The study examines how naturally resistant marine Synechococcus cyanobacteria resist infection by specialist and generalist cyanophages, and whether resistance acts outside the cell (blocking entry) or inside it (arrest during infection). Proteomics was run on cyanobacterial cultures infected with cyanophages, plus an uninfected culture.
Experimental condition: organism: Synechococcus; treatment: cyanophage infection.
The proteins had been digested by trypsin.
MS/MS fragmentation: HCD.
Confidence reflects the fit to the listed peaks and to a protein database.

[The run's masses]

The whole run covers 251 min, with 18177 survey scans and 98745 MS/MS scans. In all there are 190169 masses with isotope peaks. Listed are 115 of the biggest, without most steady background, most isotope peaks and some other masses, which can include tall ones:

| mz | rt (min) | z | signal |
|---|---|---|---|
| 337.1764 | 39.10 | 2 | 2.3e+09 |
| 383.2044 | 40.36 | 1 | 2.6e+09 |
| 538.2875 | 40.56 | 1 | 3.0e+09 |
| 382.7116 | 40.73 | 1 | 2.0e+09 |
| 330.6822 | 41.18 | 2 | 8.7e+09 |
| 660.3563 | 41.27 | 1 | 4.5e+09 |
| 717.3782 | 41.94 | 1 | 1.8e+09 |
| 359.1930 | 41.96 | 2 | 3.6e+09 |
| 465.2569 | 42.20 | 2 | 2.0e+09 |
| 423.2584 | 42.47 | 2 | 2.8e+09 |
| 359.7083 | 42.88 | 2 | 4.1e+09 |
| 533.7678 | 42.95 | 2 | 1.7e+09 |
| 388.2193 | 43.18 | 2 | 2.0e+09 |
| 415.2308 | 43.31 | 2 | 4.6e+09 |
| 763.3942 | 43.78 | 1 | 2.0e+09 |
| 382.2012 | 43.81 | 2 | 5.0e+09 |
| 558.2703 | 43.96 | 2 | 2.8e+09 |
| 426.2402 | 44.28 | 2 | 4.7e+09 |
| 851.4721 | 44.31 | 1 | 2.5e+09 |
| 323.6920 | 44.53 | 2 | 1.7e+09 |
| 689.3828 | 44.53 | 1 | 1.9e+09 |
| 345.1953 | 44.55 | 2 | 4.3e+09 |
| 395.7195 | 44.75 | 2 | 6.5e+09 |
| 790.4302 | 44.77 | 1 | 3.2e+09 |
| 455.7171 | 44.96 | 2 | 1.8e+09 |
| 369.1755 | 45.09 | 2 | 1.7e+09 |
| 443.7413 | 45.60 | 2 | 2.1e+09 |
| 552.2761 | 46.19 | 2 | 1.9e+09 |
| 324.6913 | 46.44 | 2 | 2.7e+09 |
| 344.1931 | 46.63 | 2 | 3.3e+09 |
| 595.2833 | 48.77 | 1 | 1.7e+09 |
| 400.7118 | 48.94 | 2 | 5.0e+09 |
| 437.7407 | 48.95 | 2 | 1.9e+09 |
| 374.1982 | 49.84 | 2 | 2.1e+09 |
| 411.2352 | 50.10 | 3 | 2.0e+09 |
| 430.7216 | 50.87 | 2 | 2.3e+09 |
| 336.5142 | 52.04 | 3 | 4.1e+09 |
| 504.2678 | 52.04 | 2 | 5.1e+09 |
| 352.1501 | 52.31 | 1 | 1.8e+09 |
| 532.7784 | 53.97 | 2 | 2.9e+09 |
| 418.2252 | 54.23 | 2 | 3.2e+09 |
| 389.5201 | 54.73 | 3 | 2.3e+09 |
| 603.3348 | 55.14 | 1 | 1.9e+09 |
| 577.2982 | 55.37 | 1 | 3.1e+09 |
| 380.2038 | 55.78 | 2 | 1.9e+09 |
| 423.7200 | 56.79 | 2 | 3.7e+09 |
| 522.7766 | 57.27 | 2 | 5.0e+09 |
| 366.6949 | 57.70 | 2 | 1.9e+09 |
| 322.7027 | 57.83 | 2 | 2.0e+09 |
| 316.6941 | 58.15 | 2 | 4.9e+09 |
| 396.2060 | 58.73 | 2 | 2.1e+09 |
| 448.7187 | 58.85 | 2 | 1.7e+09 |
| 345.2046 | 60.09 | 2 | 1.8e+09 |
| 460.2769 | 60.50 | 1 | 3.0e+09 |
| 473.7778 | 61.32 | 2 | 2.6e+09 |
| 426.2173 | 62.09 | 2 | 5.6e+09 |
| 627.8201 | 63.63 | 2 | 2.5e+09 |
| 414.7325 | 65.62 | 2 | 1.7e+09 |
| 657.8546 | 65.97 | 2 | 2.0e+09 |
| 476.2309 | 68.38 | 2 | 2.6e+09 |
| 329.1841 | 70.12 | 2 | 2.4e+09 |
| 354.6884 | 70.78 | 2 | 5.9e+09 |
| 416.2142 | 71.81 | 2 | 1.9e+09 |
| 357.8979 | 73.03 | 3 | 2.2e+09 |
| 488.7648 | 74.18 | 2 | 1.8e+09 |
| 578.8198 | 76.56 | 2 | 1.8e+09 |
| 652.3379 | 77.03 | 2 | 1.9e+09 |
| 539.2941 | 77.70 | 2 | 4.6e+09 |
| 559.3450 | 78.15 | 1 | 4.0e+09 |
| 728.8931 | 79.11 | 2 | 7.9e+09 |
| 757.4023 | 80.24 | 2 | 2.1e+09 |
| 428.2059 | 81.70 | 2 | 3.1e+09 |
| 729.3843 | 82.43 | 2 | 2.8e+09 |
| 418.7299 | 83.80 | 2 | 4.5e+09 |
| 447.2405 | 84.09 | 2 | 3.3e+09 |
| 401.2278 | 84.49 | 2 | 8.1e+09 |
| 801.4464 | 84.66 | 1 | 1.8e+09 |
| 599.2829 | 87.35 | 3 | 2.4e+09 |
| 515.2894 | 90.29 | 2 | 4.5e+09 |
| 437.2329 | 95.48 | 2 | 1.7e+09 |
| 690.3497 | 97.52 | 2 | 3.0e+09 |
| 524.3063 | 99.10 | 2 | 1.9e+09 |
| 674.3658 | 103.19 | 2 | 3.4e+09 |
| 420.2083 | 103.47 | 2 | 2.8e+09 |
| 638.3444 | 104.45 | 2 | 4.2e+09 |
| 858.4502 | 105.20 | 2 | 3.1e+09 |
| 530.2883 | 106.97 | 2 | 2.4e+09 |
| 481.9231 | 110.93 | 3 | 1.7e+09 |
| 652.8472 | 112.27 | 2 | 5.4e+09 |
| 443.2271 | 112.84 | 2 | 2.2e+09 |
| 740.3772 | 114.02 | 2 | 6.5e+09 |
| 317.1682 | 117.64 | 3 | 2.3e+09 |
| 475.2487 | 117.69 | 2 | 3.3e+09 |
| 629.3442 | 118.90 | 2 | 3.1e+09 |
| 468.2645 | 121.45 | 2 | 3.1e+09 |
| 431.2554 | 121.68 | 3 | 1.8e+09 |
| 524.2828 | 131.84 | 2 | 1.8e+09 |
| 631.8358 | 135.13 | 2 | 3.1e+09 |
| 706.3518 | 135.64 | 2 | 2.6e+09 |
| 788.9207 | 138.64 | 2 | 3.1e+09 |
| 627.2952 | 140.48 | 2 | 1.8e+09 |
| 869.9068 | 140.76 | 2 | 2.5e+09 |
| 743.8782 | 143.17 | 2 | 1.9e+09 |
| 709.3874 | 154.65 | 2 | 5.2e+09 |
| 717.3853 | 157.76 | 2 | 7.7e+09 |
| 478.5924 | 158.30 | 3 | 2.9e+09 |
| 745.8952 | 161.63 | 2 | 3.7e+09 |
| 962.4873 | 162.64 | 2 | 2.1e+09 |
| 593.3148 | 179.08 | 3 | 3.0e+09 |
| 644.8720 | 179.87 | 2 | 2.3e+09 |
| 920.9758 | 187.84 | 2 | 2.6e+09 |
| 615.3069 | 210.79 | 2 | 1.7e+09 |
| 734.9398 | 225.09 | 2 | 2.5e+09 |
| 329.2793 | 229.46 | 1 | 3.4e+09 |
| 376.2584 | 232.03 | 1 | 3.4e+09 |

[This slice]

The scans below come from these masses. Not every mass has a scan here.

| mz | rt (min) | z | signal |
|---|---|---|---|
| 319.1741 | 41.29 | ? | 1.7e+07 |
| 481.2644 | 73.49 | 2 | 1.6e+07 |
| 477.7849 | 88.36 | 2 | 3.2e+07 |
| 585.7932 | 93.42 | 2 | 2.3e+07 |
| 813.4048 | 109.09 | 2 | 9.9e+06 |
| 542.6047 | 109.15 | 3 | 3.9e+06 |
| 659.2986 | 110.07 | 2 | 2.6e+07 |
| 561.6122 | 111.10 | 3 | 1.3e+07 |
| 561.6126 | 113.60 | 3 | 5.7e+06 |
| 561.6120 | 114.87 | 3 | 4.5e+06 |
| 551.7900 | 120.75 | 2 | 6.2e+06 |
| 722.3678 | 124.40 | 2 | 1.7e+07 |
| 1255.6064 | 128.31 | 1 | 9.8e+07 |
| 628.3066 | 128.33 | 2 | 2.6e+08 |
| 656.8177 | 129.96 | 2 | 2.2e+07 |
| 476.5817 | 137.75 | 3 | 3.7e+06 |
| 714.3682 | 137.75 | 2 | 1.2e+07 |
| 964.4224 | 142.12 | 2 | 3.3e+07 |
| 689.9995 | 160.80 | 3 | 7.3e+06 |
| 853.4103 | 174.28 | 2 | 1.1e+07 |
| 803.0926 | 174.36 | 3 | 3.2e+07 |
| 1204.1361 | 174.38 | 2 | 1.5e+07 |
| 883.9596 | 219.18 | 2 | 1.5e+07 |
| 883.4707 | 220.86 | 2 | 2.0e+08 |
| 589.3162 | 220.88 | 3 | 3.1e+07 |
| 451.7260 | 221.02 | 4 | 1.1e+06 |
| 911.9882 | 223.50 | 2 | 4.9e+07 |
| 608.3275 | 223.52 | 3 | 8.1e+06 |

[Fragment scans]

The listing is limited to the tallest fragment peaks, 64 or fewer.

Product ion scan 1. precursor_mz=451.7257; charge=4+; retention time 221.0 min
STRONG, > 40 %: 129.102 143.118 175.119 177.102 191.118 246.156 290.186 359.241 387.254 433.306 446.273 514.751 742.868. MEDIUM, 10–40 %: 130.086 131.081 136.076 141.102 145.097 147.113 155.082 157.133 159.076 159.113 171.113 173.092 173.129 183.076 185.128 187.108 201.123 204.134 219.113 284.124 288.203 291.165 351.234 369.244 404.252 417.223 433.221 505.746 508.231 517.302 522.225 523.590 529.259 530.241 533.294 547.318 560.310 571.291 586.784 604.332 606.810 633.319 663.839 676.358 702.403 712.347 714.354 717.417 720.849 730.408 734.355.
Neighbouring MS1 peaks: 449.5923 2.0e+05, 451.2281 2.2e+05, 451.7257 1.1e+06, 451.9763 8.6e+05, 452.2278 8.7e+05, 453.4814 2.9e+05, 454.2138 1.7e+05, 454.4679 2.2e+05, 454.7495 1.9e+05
Suggested sequence: no peptide assigned

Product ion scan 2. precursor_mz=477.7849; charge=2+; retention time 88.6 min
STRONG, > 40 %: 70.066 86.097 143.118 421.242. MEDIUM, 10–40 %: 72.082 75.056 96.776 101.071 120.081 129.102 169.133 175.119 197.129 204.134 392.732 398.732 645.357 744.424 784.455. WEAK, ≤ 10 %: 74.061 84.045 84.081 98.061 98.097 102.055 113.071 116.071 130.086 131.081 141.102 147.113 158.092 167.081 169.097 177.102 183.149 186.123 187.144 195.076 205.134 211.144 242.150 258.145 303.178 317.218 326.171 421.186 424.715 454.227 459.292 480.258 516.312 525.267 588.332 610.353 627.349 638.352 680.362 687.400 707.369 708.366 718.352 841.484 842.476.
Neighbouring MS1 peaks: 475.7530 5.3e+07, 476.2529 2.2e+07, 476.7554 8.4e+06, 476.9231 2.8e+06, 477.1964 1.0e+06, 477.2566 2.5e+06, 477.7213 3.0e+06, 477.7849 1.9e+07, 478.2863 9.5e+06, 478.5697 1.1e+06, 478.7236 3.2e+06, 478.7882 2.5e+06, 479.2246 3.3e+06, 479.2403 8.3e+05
Suggested sequence: no confident match

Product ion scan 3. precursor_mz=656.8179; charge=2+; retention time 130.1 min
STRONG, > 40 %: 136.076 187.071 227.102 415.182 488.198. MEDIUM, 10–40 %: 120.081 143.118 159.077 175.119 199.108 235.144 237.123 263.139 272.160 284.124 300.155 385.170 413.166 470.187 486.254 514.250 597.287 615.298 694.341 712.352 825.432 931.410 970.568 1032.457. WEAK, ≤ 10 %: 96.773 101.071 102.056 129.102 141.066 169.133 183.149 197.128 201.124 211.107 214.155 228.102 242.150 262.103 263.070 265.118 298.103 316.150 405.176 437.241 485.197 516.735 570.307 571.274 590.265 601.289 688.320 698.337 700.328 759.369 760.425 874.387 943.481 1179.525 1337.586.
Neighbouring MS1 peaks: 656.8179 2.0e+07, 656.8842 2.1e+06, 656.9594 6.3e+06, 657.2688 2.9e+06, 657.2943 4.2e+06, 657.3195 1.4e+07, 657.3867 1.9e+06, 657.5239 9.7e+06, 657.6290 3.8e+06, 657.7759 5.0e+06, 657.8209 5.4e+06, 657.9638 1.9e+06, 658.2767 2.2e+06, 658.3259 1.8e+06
Suggested sequence: (cam)-LEDVTPLPEGEG
How sure: more likely than not
Peak identities: {"y3 +GEG": 262.103, "y5 +PE": 488.198, "y7 +PL": 698.337, "b2 +(cam)-LE": 300.155, "b3 +D": 415.182, "b4 +V": 514.250, "b5 +T": 615.298, "b6 +P": 712.352, "b7 +L": 825.432, "y2-H2O": 187.071, "y5-H2O": 470.187, "b5-H2O": 597.287, "b6-H2O": 694.341, "a1": 143.118, "a2": 272.160, "a4": 486.254, "internal TP": 199.108, "internal VT": 201.124, "internal PE": 227.102, "internal PEG": 284.124, "internal DVT": 316.150, "internal PEGE": 413.166, "internal PLPE": 437.241, "imm. E": 102.056}

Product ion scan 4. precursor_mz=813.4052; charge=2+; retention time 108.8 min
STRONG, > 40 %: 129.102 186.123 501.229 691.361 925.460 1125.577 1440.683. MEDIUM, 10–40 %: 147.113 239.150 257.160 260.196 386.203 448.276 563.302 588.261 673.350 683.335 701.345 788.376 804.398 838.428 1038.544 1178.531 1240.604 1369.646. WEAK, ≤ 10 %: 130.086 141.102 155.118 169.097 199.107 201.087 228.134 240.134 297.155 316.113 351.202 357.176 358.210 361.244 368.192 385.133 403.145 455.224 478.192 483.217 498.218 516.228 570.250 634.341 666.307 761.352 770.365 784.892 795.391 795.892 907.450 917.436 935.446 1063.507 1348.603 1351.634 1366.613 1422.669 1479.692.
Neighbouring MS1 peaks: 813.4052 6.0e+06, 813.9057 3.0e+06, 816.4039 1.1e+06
Suggested sequence: GKAEDSISFGADSTLK
How sure: almost certain
Peak identities: {"y1 +K": 147.113, "y2 +L": 260.196, "y3 +T": 361.244, "y4 +S": 448.276, "y5 +D": 563.302, "y6 +A": 634.341, "y7 +G": 691.361, "y8 +F": 838.428, "y9 +S": 925.460, "y10 +I": 1038.544, "y11 +S": 1125.577, "y12 +D": 1240.604, "y13 +E": 1369.646, "y14 +A": 1440.683, "y15^2 +K": 784.892, "b2 +GK": 186.123, "b3 +A": 257.160, "b4 +E": 386.203, "b5 +D": 501.229, "b6 +S": 588.261, "b7 +I": 701.345, "b8 +S": 788.376, "b9 +F": 935.446, "b11 +GA": 1063.507, "b12 +D": 1178.531, "b14 +ST": 1366.613, "b15 +L": 1479.692, "y1-H2O": 129.102, "y1-NH3": 130.086, "y7-H2O": 673.350, "y9-H2O": 907.450, "y13-H2O": 1351.634, "y14-H2O": 1422.669, "b2-NH3": 169.097, "b3-H2O": 239.150, "b3-NH3": 240.134, "b4-H2O": 368.192, "b5-H2O": 483.217, "b6-H2O": 570.250, "b7-H2O": 683.335, "b8-H2O": 770.365, "b9-H2O": 917.436, "b14-H2O": 1348.603, "a4": 358.210, "precursor-H2O^2": 804.398, "internal AE": 201.087, "internal AED": 316.113, "internal AEDS": 403.145}

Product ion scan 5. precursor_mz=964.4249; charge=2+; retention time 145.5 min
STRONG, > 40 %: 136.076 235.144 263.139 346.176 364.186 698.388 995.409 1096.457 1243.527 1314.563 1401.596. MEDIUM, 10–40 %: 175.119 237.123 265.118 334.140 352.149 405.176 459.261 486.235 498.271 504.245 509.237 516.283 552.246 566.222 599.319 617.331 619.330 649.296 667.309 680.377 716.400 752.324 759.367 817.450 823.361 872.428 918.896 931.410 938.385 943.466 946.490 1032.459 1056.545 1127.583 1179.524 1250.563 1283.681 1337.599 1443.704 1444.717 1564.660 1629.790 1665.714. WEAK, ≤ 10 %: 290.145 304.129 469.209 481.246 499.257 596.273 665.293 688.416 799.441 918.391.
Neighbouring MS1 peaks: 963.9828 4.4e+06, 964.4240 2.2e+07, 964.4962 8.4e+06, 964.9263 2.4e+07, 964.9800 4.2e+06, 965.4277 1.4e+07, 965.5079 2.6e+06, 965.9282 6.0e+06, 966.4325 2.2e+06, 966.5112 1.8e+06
Suggested sequence: YVTYSAFTGDASVM(ox)EDR
How sure: almost certain
Peak identities: {"y1 +R": 175.119, "y2 +D": 290.145, "y4 +M(ox)E": 566.222, "y5 +V": 665.293, "y6 +S": 752.324, "y7 +A": 823.361, "y8 +D": 938.385, "y9 +G": 995.409, "y10 +T": 1096.457, "y11 +F": 1243.527, "y12 +A": 1314.563, "y13 +S": 1401.596, "y14 +Y": 1564.660, "y15 +T": 1665.714, "b2 +YV": 263.139, "b3 +T": 364.186, "y7-CH4SO": 759.367, "y9-CH4SO": 931.410, "y10-CH4SO": 1032.459, "y11-CH4SO": 1179.524, "y12-CH4SO": 1250.563, "y13-CH4SO": 1337.599, "b3-H2O": 346.176, "b4-H2O": 509.237, "b5-H2O": 596.273, "b6-H2O": 667.309, "a2": 235.144, "internal TY-CO": 237.123, "internal TY": 265.118, "internal TYS-H2O": 334.140, "internal TYS": 352.149, "internal YSAF": 469.209, "imm. Y": 136.076}

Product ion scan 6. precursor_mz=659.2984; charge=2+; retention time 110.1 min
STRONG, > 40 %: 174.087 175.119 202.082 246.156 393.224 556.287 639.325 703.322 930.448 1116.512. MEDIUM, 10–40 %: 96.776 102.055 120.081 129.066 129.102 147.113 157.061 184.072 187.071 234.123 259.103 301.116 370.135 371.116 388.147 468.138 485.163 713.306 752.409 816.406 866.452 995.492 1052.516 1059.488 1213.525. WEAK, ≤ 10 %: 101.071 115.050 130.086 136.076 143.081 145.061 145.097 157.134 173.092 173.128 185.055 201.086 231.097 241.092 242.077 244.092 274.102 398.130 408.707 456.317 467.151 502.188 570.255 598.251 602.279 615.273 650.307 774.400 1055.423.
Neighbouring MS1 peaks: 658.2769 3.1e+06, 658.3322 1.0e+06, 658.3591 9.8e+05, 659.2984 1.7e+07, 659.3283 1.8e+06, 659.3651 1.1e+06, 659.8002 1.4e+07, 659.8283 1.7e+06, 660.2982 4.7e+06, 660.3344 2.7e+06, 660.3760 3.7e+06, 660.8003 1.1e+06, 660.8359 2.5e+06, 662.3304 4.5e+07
Suggested sequence: NSGENIM(ox)YFAR
How sure: almost certain
Peak identities: {"y1 +R": 175.119, "y2 +A": 246.156, "y3 +F": 393.224, "y4 +Y": 556.287, "y5 +M(ox)": 703.322, "y6 +I": 816.406, "y6^2": 408.707, "y7 +N": 930.448, "y8 +E": 1059.488, "y9 +G": 1116.512, "y10^2 +S": 602.279, "b2 +NS": 202.082, "b3 +G": 259.103, "b4 +E": 388.147, "b5 +N": 502.188, "b6 +I": 615.273, "y5-CH4SO": 639.325, "y6-CH4SO": 752.409, "y7-CH4SO": 866.452, "y8-CH4SO": 995.492, "y9-CH4SO": 1052.516, "b2-H2O": 184.072, "b2-NH3": 185.055, "b3-H2O": 241.092, "b3-NH3": 242.077, "b4-H2O": 370.135, "b4-NH3": 371.116, "b5-NH3": 485.163, "b6-NH3": 598.251, "a2": 174.087, "internal SG": 145.061, "internal GE": 187.071, "internal EN": 244.092, "internal SGE": 274.102, "internal GEN": 301.116, "imm. E": 102.055, "imm. F": 120.081, "imm. Y": 136.076}

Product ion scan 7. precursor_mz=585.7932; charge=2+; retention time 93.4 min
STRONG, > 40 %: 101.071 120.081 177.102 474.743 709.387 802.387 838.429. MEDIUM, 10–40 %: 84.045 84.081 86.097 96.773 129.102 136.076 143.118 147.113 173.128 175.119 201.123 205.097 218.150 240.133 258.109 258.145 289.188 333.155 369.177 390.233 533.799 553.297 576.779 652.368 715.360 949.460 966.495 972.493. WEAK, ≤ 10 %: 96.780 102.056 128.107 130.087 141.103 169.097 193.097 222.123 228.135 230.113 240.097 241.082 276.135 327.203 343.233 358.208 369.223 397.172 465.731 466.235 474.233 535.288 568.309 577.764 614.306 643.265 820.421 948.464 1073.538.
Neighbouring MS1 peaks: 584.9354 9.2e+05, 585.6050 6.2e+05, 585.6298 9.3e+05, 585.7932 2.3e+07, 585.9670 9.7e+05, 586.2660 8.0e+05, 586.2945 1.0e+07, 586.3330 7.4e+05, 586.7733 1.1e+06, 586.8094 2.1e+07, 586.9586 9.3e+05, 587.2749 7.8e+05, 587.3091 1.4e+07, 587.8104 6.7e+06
Suggested sequence: GFQEGVYTAAK
How sure: almost certain
Peak identities: {"y1 +K": 147.113, "y2 +A": 218.150, "y3 +A": 289.188, "y4 +T": 390.233, "y5 +Y": 553.297, "y6 +V": 652.368, "y7 +G": 709.387, "y8 +E": 838.429, "y9 +Q": 966.495, "b2 +GF": 205.097, "b3 +Q": 333.155, "y1-H2O": 129.102, "y1-NH3": 130.087, "y2-NH3": 201.123, "y5-H2O": 535.288, "y8-H2O": 820.421, "y9-NH3": 949.460, "y9-H2O^2": 474.743, "a2": 177.102, "internal QE-CO": 230.113, "internal QE-H2O": 240.097, "internal QE": 258.109, "internal FQ": 276.135, "imm. E-H2O": 84.045, "imm. K-NH3": 84.081, "imm. Q": 101.071, "imm. E": 102.056, "imm. F": 120.081, "imm. Y": 136.076}

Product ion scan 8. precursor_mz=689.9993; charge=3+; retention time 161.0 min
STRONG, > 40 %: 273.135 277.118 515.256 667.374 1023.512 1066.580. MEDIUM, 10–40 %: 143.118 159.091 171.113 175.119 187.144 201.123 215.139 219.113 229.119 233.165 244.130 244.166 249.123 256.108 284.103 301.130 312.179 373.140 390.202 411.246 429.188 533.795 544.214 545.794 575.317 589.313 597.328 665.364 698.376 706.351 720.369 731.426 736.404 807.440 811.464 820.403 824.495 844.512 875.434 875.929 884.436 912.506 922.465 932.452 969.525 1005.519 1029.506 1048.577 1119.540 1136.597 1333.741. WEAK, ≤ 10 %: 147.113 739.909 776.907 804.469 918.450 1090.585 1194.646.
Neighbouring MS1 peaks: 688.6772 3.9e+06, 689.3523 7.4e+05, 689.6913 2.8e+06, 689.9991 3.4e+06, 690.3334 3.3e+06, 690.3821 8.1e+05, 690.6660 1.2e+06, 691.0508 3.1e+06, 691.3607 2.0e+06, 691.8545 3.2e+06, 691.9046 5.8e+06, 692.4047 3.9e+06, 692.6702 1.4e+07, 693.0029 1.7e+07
Suggested sequence: NWQDLGC(cam)QPGTITWVHR
How sure: almost certain
Peak identities: {"y1 +R": 175.119, "y2 +H": 312.179, "y3 +V": 411.246, "y4 +W": 597.328, "y5 +T": 698.376, "y6 +I": 811.464, "y7 +T": 912.506, "y8 +G": 969.525, "y9 +P": 1066.580, "y9^2": 533.795, "y10 +Q": 1194.646, "y12^2 +GC(cam)": 706.351, "y14^2 +DL": 820.403, "y15^2 +Q": 884.436, "b2 +NW": 301.130, "b3 +Q": 429.188, "b4 +D": 544.214, "y9-H2O": 1048.577, "y10-NH3^2": 589.313, "y15-H2O^2": 875.434, "y15-NH3^2": 875.929, "b2-NH3": 284.103, "a2": 273.135, "internal LG-CO": 143.118, "internal LG": 171.113, "internal TI-CO": 187.144, "internal DL-CO": 201.123, "internal TI": 215.139, "internal DL": 229.119, "imm. W": 159.091}

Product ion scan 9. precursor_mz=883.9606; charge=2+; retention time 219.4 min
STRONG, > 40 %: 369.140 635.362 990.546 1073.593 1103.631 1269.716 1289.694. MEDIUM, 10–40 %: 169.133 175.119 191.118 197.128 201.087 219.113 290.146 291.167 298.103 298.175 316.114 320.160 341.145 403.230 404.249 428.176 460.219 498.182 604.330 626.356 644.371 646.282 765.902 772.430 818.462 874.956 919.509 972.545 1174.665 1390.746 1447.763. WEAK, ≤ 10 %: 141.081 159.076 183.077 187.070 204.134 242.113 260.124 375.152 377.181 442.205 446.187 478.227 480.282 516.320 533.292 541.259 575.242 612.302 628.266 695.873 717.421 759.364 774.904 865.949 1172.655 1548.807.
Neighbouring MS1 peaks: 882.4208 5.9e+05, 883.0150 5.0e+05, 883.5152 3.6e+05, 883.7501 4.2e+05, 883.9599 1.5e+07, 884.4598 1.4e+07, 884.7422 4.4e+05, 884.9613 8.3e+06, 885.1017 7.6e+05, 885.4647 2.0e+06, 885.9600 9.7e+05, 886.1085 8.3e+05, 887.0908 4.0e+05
Suggested sequence: FATGTN(deam)AIATTLAELSGK
How sure: almost certain
Peak identities: {"y2 +GK": 204.134, "y3 +S": 291.167, "y4 +L": 404.249, "y5 +E": 533.292, "y6 +A": 604.330, "y7 +L": 717.421, "y8 +T": 818.462, "y9 +T": 919.509, "y10 +A": 990.546, "y11 +I": 1103.631, "y12 +A": 1174.665, "y13 +N(deam)": 1289.694, "y14 +T": 1390.746, "y14^2": 695.873, "y15 +G": 1447.763, "y16 +T": 1548.807, "y16^2": 774.904, "b2 +FA": 219.113, "b3 +T": 320.160, "b4 +G": 377.181, "b5 +T": 478.227, "y10-H2O": 972.545, "y16-H2O^2": 765.902, "b5-H2O": 460.219, "b6-H2O": 575.242, "b7-H2O": 646.282, "b8-H2O": 759.364, "a2": 191.118, "precursor-H2O^2": 874.956, "internal TG": 159.076, "internal AE-H2O": 183.077, "internal N(deam)A": 187.070, "internal AE": 201.087, "internal TGT-H2O": 242.113, "internal TGT": 260.124, "internal TGTN(deam)": 375.152}

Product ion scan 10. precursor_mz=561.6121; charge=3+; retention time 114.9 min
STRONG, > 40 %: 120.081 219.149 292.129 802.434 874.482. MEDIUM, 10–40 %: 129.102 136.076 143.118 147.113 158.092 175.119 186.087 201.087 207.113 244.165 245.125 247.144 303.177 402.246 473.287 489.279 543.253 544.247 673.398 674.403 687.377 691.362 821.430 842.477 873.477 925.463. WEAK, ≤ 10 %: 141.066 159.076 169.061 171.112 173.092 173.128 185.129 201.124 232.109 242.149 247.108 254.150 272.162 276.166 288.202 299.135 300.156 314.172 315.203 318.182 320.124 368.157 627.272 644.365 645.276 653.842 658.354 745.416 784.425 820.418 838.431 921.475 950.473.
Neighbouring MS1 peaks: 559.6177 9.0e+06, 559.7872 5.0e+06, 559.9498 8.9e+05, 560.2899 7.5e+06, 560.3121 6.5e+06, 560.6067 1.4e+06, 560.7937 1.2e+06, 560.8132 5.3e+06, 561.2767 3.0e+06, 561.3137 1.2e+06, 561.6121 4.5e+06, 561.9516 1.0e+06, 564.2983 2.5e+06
Suggested sequence: (cam)-GKAEDSISFGADSTLK
How sure: less likely
Next best: GK(cam)AEDSISFGADSTLK (less likely)
These differ only in where the modification sits.
Peak identities (first sequence): {"y1 +K": 147.113, "y7": 691.362, "y8 +F": 838.431, "y9 +S": 925.463, "y1-H2O": 129.102, "y8-H2O": 820.418, "b6-H2O": 627.272, "imm. F": 120.081}

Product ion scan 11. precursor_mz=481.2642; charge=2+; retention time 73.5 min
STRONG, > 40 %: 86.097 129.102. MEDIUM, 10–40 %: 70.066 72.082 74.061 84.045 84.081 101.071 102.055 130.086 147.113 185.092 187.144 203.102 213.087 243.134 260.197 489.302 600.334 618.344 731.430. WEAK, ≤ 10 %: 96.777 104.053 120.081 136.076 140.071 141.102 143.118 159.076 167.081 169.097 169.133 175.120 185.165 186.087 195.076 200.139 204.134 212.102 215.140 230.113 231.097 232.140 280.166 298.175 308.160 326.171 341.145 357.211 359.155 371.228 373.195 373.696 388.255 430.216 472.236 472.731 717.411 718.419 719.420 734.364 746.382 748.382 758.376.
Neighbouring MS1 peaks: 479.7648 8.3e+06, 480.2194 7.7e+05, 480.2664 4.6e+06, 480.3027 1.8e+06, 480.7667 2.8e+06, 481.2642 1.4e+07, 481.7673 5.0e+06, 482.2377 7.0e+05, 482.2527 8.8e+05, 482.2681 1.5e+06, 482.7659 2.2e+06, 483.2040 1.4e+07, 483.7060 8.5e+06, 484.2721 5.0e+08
Suggested sequence: ETLETQIK
How sure: almost certain
Peak identities: {"y1 +K": 147.113, "y2 +I": 260.197, "y3 +Q": 388.255, "y4 +T": 489.302, "y5 +E": 618.344, "y6 +L": 731.430, "b2 +ET": 231.097, "y1-H2O": 129.102, "y1-NH3": 130.086, "y3-NH3": 371.228, "y5-H2O": 600.334, "y6-H2O^2": 357.211, "b2-H2O": 213.087, "b3-H2O": 326.171, "a1": 102.055, "a2": 203.102, "internal TL-CO": 187.144, "internal TQ-H2O": 212.102, "internal TL": 215.140, "internal TQ": 230.113, "internal LE": 243.134, "internal ETQ-H2O": 341.145, "internal ETQ": 359.155, "internal LETQ": 472.236, "imm. T": 74.061, "imm. E-H2O": 84.045, "imm. K-NH3": 84.081, "imm. L/I": 86.097, "imm. Q": 101.071}

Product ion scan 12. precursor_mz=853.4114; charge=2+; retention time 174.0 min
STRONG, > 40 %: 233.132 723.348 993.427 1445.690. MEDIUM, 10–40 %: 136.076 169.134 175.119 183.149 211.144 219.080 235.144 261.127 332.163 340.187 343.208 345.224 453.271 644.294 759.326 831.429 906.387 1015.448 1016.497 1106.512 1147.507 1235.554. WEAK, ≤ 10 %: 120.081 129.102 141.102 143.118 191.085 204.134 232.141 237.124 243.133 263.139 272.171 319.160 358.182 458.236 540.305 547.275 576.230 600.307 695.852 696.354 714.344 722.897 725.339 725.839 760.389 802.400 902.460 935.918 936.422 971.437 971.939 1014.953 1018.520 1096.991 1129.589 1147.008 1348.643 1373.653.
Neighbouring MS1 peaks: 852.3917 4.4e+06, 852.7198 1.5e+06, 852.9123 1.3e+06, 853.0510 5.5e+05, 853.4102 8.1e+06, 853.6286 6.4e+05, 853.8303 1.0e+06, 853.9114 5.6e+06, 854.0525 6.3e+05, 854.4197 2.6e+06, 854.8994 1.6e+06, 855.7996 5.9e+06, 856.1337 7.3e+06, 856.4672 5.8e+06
Suggested sequence: M(ox)IPLELSFDGEDAPR
How sure: almost certain
Peak identities: {"y1 +R": 175.119, "y2 +P": 272.171, "y3 +A": 343.208, "y4 +D": 458.236, "y6 +GE": 644.294, "y7 +D": 759.326, "y8 +F": 906.387, "y9 +S": 993.427, "y10 +L": 1106.512, "y11 +E": 1235.554, "y12 +L": 1348.643, "y13 +P": 1445.690, "y13^2": 723.348, "b2 +M(ox)I": 261.127, "b3 +P": 358.182, "b5 +LE": 600.307, "y13-H2O^2": 714.344, "a2": 233.132, "internal IP-CO": 183.149, "internal IP": 211.144, "internal LE": 243.133, "internal PLE": 340.187, "internal IPLE": 453.271, "internal PLELS": 540.305, "imm. F": 120.081}

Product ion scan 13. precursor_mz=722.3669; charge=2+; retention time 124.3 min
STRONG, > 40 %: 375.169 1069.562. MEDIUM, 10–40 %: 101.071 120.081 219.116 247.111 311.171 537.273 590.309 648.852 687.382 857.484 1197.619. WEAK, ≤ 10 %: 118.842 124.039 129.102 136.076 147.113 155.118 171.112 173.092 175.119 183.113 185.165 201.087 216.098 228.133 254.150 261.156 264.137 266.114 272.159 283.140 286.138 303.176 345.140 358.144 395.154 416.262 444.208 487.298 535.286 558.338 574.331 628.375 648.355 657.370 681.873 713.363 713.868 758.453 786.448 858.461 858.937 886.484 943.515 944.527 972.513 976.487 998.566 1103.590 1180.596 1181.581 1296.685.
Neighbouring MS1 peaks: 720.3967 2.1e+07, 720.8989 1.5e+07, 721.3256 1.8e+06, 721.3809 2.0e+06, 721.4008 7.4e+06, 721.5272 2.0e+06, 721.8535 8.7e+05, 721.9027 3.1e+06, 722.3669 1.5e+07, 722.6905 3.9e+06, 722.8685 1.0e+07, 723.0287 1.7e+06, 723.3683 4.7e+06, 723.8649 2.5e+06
Suggested sequence: M(ox)VQPDAVEAAIQR
How sure: almost certain
Peak identities: {"y1 +R": 175.119, "y2 +Q": 303.176, "y3 +I": 416.262, "y4 +A": 487.298, "y5 +A": 558.338, "y6 +E": 687.382, "y7 +V": 786.448, "y8 +A": 857.484, "y9 +D": 972.513, "y10 +P": 1069.562, "y10^2": 535.286, "y11 +Q": 1197.619, "y12 +V": 1296.685, "y12^2": 648.852, "b2 +M(ox)V": 247.111, "b3 +Q": 375.169, "y11-NH3": 1180.596, "y11-H2O^2": 590.309, "b2-CH4SO": 183.113, "b3-CH4SO": 311.171, "b3-NH3": 358.144, "a2": 219.116, "precursor-H2O^2": 713.363, "internal AV": 171.112, "internal EA-CO": 173.092, "internal EA": 201.087, "internal VQ": 228.133, "internal DAV": 286.138, "imm. Q": 101.071, "precursor-H2O^2 iso1": 713.868}

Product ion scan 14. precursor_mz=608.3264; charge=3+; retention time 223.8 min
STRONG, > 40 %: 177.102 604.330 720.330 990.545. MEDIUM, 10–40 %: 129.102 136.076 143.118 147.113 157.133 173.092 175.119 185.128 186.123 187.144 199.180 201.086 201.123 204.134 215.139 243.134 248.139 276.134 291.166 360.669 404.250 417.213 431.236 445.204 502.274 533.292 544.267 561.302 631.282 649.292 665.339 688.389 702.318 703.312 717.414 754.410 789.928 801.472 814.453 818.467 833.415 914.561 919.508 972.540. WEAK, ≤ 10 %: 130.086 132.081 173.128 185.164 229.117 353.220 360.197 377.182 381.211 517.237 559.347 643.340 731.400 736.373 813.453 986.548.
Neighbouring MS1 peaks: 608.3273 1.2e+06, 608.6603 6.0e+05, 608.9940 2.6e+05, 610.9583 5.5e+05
Against scan 9, this peptide measures about 56.05 Da heavier. Shared peaks include that scan's y3, y4, y5, y6, y7, y8, y9 and y10.
Suggested sequence: (cam)-FATGTNAIATTLAELSGK
How sure: about even
Peak identities: {"y1 +K": 147.113, "y2 +G": 204.134, "y3 +S": 291.166, "y4 +L": 404.250, "y5 +E": 533.292, "y6 +A": 604.330, "y7 +L": 717.414, "y8 +T": 818.467, "y9 +T": 919.508, "y10 +A": 990.545, "b2 +(cam)-FA": 276.134, "b3 +T": 377.182, "b6 +GTN": 649.292, "b7 +A": 720.330, "b8 +I": 833.415, "y1-H2O": 129.102, "y1-NH3": 130.086, "y2-H2O": 186.123, "y10-H2O": 972.540, "b5-H2O": 517.237, "b6-H2O": 631.282, "b7-H2O": 702.318, "a1": 177.102, "a2": 248.139, "internal AI-CO": 157.133, "internal AT": 173.092, "internal LS-CO": 173.128, "internal AI": 185.128, "internal TL-CO": 187.144, "internal AE": 201.086, "internal LS": 201.123, "internal TL": 215.139, "internal EL": 243.134}

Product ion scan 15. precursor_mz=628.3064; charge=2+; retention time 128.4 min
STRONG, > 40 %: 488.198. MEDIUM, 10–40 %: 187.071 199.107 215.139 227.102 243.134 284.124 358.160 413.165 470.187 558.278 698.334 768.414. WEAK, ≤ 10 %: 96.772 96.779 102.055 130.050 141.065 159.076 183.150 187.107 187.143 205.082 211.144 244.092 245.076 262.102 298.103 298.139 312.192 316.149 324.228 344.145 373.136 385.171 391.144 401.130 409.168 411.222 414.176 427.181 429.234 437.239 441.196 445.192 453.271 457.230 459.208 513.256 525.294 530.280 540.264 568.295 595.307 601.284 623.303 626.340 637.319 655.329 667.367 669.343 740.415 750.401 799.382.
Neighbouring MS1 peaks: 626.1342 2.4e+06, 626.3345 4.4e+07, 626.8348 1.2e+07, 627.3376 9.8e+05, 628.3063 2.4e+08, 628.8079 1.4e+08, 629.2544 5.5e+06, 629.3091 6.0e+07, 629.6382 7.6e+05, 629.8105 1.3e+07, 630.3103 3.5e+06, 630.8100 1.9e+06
Suggested sequence: LEDVTPLPEGEG
How sure: almost certain
Peak identities: {"y2 +EG": 205.082, "y3 +G": 262.102, "y4 +E": 391.144, "y5 +P": 488.198, "y6 +L": 601.284, "y7 +P": 698.334, "y8 +T": 799.382, "b2 +LE": 243.134, "b3 +D": 358.160, "b4 +V": 457.230, "b5 +T": 558.278, "b6 +P": 655.329, "b7 +L": 768.414, "y2-H2O": 187.071, "y3-H2O": 244.092, "y4-H2O": 373.136, "y5-H2O": 470.187, "b5-H2O": 540.264, "b6-H2O": 637.319, "b7-H2O": 750.401, "a2": 215.139, "a4": 429.234, "a5": 530.280, "a7": 740.415, "internal PL-CO": 183.150, "internal TP": 199.107, "internal PL": 211.144, "internal PE": 227.102, "internal ED": 245.076, "internal PEG": 284.124, "internal DVT-H2O": 298.139, "internal TPL": 312.192, "internal DVT": 316.149, "internal EDV": 344.145, "internal PEGE": 413.165, "internal PLPE": 437.239, "internal EDVT": 445.192, "internal PLPEGE": 623.303, "imm. E": 102.055}

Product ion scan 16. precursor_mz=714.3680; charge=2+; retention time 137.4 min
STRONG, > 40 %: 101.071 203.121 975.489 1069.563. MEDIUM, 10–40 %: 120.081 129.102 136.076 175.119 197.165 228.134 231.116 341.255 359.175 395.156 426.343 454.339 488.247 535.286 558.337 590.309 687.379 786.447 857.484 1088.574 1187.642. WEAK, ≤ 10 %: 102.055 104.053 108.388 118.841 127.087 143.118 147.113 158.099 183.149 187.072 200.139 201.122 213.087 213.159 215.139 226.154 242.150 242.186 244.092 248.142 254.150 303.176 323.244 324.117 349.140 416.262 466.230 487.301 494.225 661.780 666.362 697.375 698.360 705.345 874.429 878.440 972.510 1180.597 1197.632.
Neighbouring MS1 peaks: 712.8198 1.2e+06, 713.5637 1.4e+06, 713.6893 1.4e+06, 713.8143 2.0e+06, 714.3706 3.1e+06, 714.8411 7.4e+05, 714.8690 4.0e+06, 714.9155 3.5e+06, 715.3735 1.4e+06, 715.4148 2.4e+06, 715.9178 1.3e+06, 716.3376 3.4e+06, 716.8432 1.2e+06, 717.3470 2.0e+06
Against scan 13, the neutral mass is about 16.00 Da lighter. The peaks in common include scan 13's y5, y6, y7, y8, y9, y10, y10^2 and y11. Shifted by that mass: scan 13's b2 to 231.116, b3 to 359.175.
Suggested sequence: MVQPDAVEAAIQR
How sure: almost certain
Peak identities: {"y1 +R": 175.119, "y2 +Q": 303.176, "y3 +I": 416.262, "y4 +A": 487.301, "y5 +A": 558.337, "y6 +E": 687.379, "y7 +V": 786.447, "y8 +A": 857.484, "y9 +D": 972.510, "y10 +P": 1069.563, "y10^2": 535.286, "y11 +Q": 1197.632, "b2 +MV": 231.116, "b3 +Q": 359.175, "y11-NH3": 1180.597, "y11-H2O^2": 590.309, "a2": 203.121, "internal DA": 187.072, "internal VQ-CO": 200.139, "internal PD": 213.087, "internal VQ": 228.134, "internal IQ": 242.150, "imm. Q": 101.071, "imm. E": 102.055, "imm. M": 104.053}

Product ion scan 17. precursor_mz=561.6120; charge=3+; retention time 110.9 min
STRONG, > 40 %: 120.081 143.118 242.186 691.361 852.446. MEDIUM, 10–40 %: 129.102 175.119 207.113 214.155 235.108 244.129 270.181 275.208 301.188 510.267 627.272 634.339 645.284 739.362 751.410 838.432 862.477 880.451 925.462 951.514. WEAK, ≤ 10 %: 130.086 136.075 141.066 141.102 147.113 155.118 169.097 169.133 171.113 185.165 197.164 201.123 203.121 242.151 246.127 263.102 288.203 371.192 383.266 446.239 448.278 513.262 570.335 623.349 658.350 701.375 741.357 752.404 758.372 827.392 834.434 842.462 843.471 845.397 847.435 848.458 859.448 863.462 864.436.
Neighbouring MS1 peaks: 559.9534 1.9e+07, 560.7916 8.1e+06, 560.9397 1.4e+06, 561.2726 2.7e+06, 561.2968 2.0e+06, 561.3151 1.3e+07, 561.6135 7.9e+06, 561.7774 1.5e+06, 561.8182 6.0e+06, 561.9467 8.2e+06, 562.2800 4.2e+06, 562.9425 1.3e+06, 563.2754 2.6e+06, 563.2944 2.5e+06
Suggested sequence: GKAED(cam)SISFGADSTLK
How sure: less likely
Next best: GKAE(cam)DSISFGADSTLK (less likely); (cam)-GKAEDSISFGADSTLK (less likely); GK(cam)AEDSISFGADSTLK (less likely)
These differ only in where the modification sits.
Peak identities (first sequence): {"y1 +K": 147.113, "y4 +STL": 448.278, "y6 +AD": 634.339, "y7 +G": 691.361, "y8 +F": 838.432, "y9 +S": 925.462, "b6": 645.284, "b7 +I": 758.372, "b8 +S": 845.397, "y1-H2O": 129.102, "y1-NH3": 130.086, "y2-H2O": 242.186, "b2-NH3": 169.097, "b3-H2O^2": 120.081, "b6-H2O": 627.272, "b8-H2O": 827.392}

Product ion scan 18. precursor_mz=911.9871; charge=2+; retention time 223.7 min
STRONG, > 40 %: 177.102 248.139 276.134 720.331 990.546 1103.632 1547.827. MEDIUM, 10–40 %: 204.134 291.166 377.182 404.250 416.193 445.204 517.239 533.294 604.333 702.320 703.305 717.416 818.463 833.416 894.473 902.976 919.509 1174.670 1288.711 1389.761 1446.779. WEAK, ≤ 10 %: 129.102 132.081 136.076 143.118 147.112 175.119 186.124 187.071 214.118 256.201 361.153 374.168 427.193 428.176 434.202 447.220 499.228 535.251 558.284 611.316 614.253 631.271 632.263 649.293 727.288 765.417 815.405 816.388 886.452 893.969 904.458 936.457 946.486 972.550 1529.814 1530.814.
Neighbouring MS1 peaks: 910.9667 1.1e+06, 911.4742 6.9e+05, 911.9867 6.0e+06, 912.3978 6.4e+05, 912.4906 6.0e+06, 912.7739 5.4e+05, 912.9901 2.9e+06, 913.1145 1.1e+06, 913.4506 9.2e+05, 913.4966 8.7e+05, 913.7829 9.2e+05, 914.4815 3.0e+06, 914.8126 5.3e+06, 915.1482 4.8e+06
Suggested sequence: unknown

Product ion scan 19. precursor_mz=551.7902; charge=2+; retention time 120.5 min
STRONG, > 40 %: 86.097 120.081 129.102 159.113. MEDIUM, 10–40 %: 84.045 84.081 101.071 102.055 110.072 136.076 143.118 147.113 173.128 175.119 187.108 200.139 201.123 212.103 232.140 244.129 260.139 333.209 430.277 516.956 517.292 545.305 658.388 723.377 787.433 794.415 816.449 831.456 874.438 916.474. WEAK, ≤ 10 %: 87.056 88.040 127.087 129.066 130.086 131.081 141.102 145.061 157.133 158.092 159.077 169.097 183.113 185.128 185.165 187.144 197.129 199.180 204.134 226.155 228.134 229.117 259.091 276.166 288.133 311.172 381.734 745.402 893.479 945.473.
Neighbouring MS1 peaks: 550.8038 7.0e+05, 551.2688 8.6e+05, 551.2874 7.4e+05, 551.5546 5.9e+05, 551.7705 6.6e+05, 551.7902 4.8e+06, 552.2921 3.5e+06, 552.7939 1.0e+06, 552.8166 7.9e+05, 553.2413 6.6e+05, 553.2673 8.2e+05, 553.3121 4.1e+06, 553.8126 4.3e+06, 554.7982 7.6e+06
Suggested sequence: SVEEIDAALR
How sure: almost certain
Peak identities: {"y1 +R": 175.119, "y4 +AAL": 430.277, "y5 +D": 545.305, "y6 +I": 658.388, "y7 +E": 787.433, "y8 +E": 916.474, "b2 +SV": 187.108, "y1-NH3": 158.092, "b2-H2O": 169.097, "a2": 159.113, "imm. E-H2O": 84.045, "imm. L/I": 86.097, "imm. D": 88.040, "imm. E": 102.055}

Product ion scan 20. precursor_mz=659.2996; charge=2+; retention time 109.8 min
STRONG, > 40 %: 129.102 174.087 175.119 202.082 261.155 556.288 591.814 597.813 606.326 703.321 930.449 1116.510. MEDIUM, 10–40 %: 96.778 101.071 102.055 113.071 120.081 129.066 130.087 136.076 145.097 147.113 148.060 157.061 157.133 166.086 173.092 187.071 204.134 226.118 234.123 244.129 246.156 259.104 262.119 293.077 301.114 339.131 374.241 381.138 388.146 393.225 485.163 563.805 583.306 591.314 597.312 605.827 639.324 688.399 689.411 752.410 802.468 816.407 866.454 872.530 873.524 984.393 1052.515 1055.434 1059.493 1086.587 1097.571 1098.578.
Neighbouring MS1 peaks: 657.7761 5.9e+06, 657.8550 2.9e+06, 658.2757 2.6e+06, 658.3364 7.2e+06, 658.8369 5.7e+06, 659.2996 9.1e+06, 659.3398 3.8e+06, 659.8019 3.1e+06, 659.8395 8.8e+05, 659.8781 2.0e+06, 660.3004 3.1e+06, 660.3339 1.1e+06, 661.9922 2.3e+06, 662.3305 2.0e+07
The same precursor as scan 6 and at about the same time. Shared peaks include scan 6's y2, y3, y4, y5, y6, y7, y8 and y9.
Suggested sequence: NSGENIM(ox)YFAR
How sure: almost certain
Peak identities: {"y1 +R": 175.119, "y2 +A": 246.156, "y3 +F": 393.225, "y4 +Y": 556.288, "y5 +M(ox)": 703.321, "y6 +I": 816.407, "y7 +N": 930.449, "y8 +E": 1059.493, "y9 +G": 1116.510, "b2 +NS": 202.082, "b3 +G": 259.104, "b4 +E": 388.146, "y5-CH4SO": 639.324, "y6-CH4SO": 752.410, "y7-CH4SO": 866.454, "y9-CH4SO": 1052.515, "b5-NH3": 485.163, "a2": 174.087, "internal GEN": 301.114, "imm. E": 102.055, "imm. F": 120.081, "imm. Y": 136.076}

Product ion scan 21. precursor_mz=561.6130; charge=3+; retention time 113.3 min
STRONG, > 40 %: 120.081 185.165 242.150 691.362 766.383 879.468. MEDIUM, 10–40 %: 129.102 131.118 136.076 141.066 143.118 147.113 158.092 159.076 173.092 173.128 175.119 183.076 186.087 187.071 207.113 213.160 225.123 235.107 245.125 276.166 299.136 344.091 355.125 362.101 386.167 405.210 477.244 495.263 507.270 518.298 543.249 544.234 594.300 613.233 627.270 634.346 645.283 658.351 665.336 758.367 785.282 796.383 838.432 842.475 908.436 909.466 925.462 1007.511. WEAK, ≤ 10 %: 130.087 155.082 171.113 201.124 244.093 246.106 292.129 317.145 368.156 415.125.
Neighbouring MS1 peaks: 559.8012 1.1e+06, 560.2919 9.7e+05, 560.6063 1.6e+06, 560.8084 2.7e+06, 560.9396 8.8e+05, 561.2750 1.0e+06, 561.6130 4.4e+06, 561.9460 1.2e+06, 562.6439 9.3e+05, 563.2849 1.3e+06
Suggested sequence: (cam)-GKAEDSISFGADSTLK
How sure: less likely
Next best: GK(cam)AEDSISFGADSTLK (less likely); GKAED(cam)SISFGADSTLK (less likely); GKAE(cam)DSISFGADSTLK (less likely)
These differ only in where the modification sits.
Peak identities (first sequence): {"y1 +K": 147.113, "y6": 634.346, "y7 +G": 691.362, "y8 +F": 838.432, "y9 +S": 925.462, "b6": 645.283, "b7 +I": 758.367, "y1-H2O": 129.102, "y1-NH3": 130.087, "y9-NH3": 908.436, "b6-H2O": 627.270, "imm. F": 120.081}

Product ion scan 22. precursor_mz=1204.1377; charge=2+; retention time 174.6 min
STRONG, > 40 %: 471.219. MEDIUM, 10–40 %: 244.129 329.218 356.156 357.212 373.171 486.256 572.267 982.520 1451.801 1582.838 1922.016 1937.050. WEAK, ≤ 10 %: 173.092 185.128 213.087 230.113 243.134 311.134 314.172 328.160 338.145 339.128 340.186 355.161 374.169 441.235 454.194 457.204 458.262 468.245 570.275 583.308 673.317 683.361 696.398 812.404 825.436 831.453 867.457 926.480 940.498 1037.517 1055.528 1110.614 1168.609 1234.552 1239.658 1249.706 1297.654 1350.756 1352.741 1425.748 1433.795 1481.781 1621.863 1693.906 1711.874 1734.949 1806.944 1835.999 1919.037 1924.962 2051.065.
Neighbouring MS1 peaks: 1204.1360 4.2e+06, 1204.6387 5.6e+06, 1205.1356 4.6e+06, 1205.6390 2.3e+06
Suggested sequence: TAAIEPLETEIEKPVITTPGSNP
How sure: almost certain
Peak identities: {"y2 +NP": 230.113, "y4 +GS": 374.169, "y5 +P": 471.219, "y6 +T": 572.267, "y7 +T": 673.317, "y10 +PVI": 982.520, "y11 +K": 1110.614, "y12 +E": 1239.658, "y13 +I": 1352.741, "y14 +E": 1481.781, "y15 +T": 1582.838, "y16 +E": 1711.874, "y18 +PL": 1922.016, "y19 +E": 2051.065, "b2 +TA": 173.092, "b3 +A": 244.129, "b4 +I": 357.212, "b5 +E": 486.256, "b6 +P": 583.308, "b7 +L": 696.398, "b8 +E": 825.436, "b9 +T": 926.480, "b10 +E": 1055.528, "b11 +I": 1168.609, "b12 +E": 1297.654, "b13 +K": 1425.748, "b15 +PV": 1621.863, "b16 +I": 1734.949, "b17 +T": 1835.999, "b18 +T": 1937.050, "y2-NH3": 213.087, "y4-H2O": 356.156, "y5-NH3": 454.194, "y9-H2O": 867.457, "y17-H2O": 1806.944, "b5-H2O": 468.245, "b10-H2O": 1037.517, "b18-H2O": 1919.037, "a4": 329.218, "a5": 458.262, "internal AI": 185.128, "internal IE": 243.134, "internal AIE": 314.172, "internal IEP": 340.186, "internal PLET": 441.235, "internal PLETE": 570.275, "internal PLETEI": 683.361}

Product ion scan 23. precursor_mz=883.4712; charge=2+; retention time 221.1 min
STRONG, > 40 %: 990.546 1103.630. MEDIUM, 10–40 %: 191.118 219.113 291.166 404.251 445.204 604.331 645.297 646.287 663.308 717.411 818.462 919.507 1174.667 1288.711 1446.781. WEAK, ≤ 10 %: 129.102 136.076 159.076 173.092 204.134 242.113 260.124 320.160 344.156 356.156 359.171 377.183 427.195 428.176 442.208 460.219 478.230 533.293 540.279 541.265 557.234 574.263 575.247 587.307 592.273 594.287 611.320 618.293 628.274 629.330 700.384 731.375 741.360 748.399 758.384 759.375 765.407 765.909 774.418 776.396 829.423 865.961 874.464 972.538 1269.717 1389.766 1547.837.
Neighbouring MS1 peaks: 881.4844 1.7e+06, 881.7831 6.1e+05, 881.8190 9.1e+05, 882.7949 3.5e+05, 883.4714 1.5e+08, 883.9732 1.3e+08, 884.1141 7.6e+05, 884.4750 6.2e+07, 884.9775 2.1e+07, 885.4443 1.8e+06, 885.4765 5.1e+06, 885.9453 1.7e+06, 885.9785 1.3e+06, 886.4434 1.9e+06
Against scan 9, the neutral mass is about 0.98 Da lighter. The peaks in common include that scan's y5, y6, y7, y8, y9, y10, y11 and y12. Shifted by that mass, divided by the ion's charge: that scan's y13 to 1288.711, y14 to 1389.766, y15 to 1446.781, y16 to 1547.837, y16^2 to 774.418.
Suggested sequence: FATGTNAIATTLAELSGK
How sure: almost certain
Peak identities: {"y2 +GK": 204.134, "y3 +S": 291.166, "y4 +L": 404.251, "y5 +E": 533.293, "y6 +A": 604.331, "y7 +L": 717.411, "y8 +T": 818.462, "y9 +T": 919.507, "y10 +A": 990.546, "y11 +I": 1103.630, "y12 +A": 1174.667, "y13 +N": 1288.711, "y14 +T": 1389.766, "y15 +G": 1446.781, "y16 +T": 1547.837, "y16^2": 774.418, "b2 +FA": 219.113, "b3 +T": 320.160, "b4 +G": 377.183, "b5 +T": 478.230, "b6 +N": 592.273, "b7 +A": 663.308, "b8 +I": 776.396, "y1-H2O": 129.102, "y6-NH3": 587.307, "y7-NH3": 700.384, "y10-H2O": 972.538, "y16-H2O^2": 765.407, "y16-NH3^2": 765.909, "b4-H2O": 359.171, "b5-H2O": 460.219, "b6-H2O": 574.263, "b6-NH3": 575.247, "b7-H2O": 645.297, "b7-NH3": 646.287, "b8-H2O": 758.384, "b8-NH3": 759.375, "b9-H2O": 829.423, "a2": 191.118, "a8": 748.399, "precursor-H2O^2": 874.464, "internal TG": 159.076, "internal AT": 173.092, "internal TGT-H2O": 242.113, "internal TGT": 260.124, "internal GTNA": 344.156}

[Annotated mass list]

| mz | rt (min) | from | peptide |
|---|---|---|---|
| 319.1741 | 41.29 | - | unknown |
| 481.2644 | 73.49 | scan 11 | ETLETQIK |
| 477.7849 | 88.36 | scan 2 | unknown |
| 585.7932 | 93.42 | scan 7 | GFQEGVYTAAK |
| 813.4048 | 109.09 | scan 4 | GKAEDSISFGADSTLK |
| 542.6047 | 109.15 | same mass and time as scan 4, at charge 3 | GKAEDSISFGADSTLK |
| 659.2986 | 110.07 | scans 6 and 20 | NSGENIM(ox)YFAR |
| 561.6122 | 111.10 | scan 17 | GKAED(cam)SISFGADSTLK (only a guess) |
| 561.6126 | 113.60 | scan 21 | (cam)-GKAEDSISFGADSTLK (only a guess) |
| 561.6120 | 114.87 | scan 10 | (cam)-GKAEDSISFGADSTLK (only a guess) |
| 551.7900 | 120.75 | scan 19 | SVEEIDAALR |
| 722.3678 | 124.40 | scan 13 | M(ox)VQPDAVEAAIQR |
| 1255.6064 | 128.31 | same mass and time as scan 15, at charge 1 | LEDVTPLPEGEG |
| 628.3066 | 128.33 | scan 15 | LEDVTPLPEGEG |
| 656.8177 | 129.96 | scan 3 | (cam)-LEDVTPLPEGEG (uncertain) |
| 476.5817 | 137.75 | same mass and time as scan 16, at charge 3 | MVQPDAVEAAIQR |
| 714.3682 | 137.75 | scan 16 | MVQPDAVEAAIQR |
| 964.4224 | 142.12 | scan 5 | YVTYSAFTGDASVM(ox)EDR |
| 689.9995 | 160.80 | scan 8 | NWQDLGC(cam)QPGTITWVHR |
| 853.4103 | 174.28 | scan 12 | M(ox)IPLELSFDGEDAPR |
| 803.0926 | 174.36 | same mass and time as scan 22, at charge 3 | TAAIEPLETEIEKPVITTPGSNP |
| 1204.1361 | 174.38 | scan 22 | TAAIEPLETEIEKPVITTPGSNP |
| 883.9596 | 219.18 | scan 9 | FATGTN(deam)AIATTLAELSGK |
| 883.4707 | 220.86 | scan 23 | FATGTNAIATTLAELSGK |
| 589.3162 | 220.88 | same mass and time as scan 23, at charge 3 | FATGTNAIATTLAELSGK |
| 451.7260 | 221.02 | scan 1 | unknown |
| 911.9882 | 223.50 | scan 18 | unknown |
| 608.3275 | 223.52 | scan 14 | (cam)-FATGTNAIATTLAELSGK (uncertain) |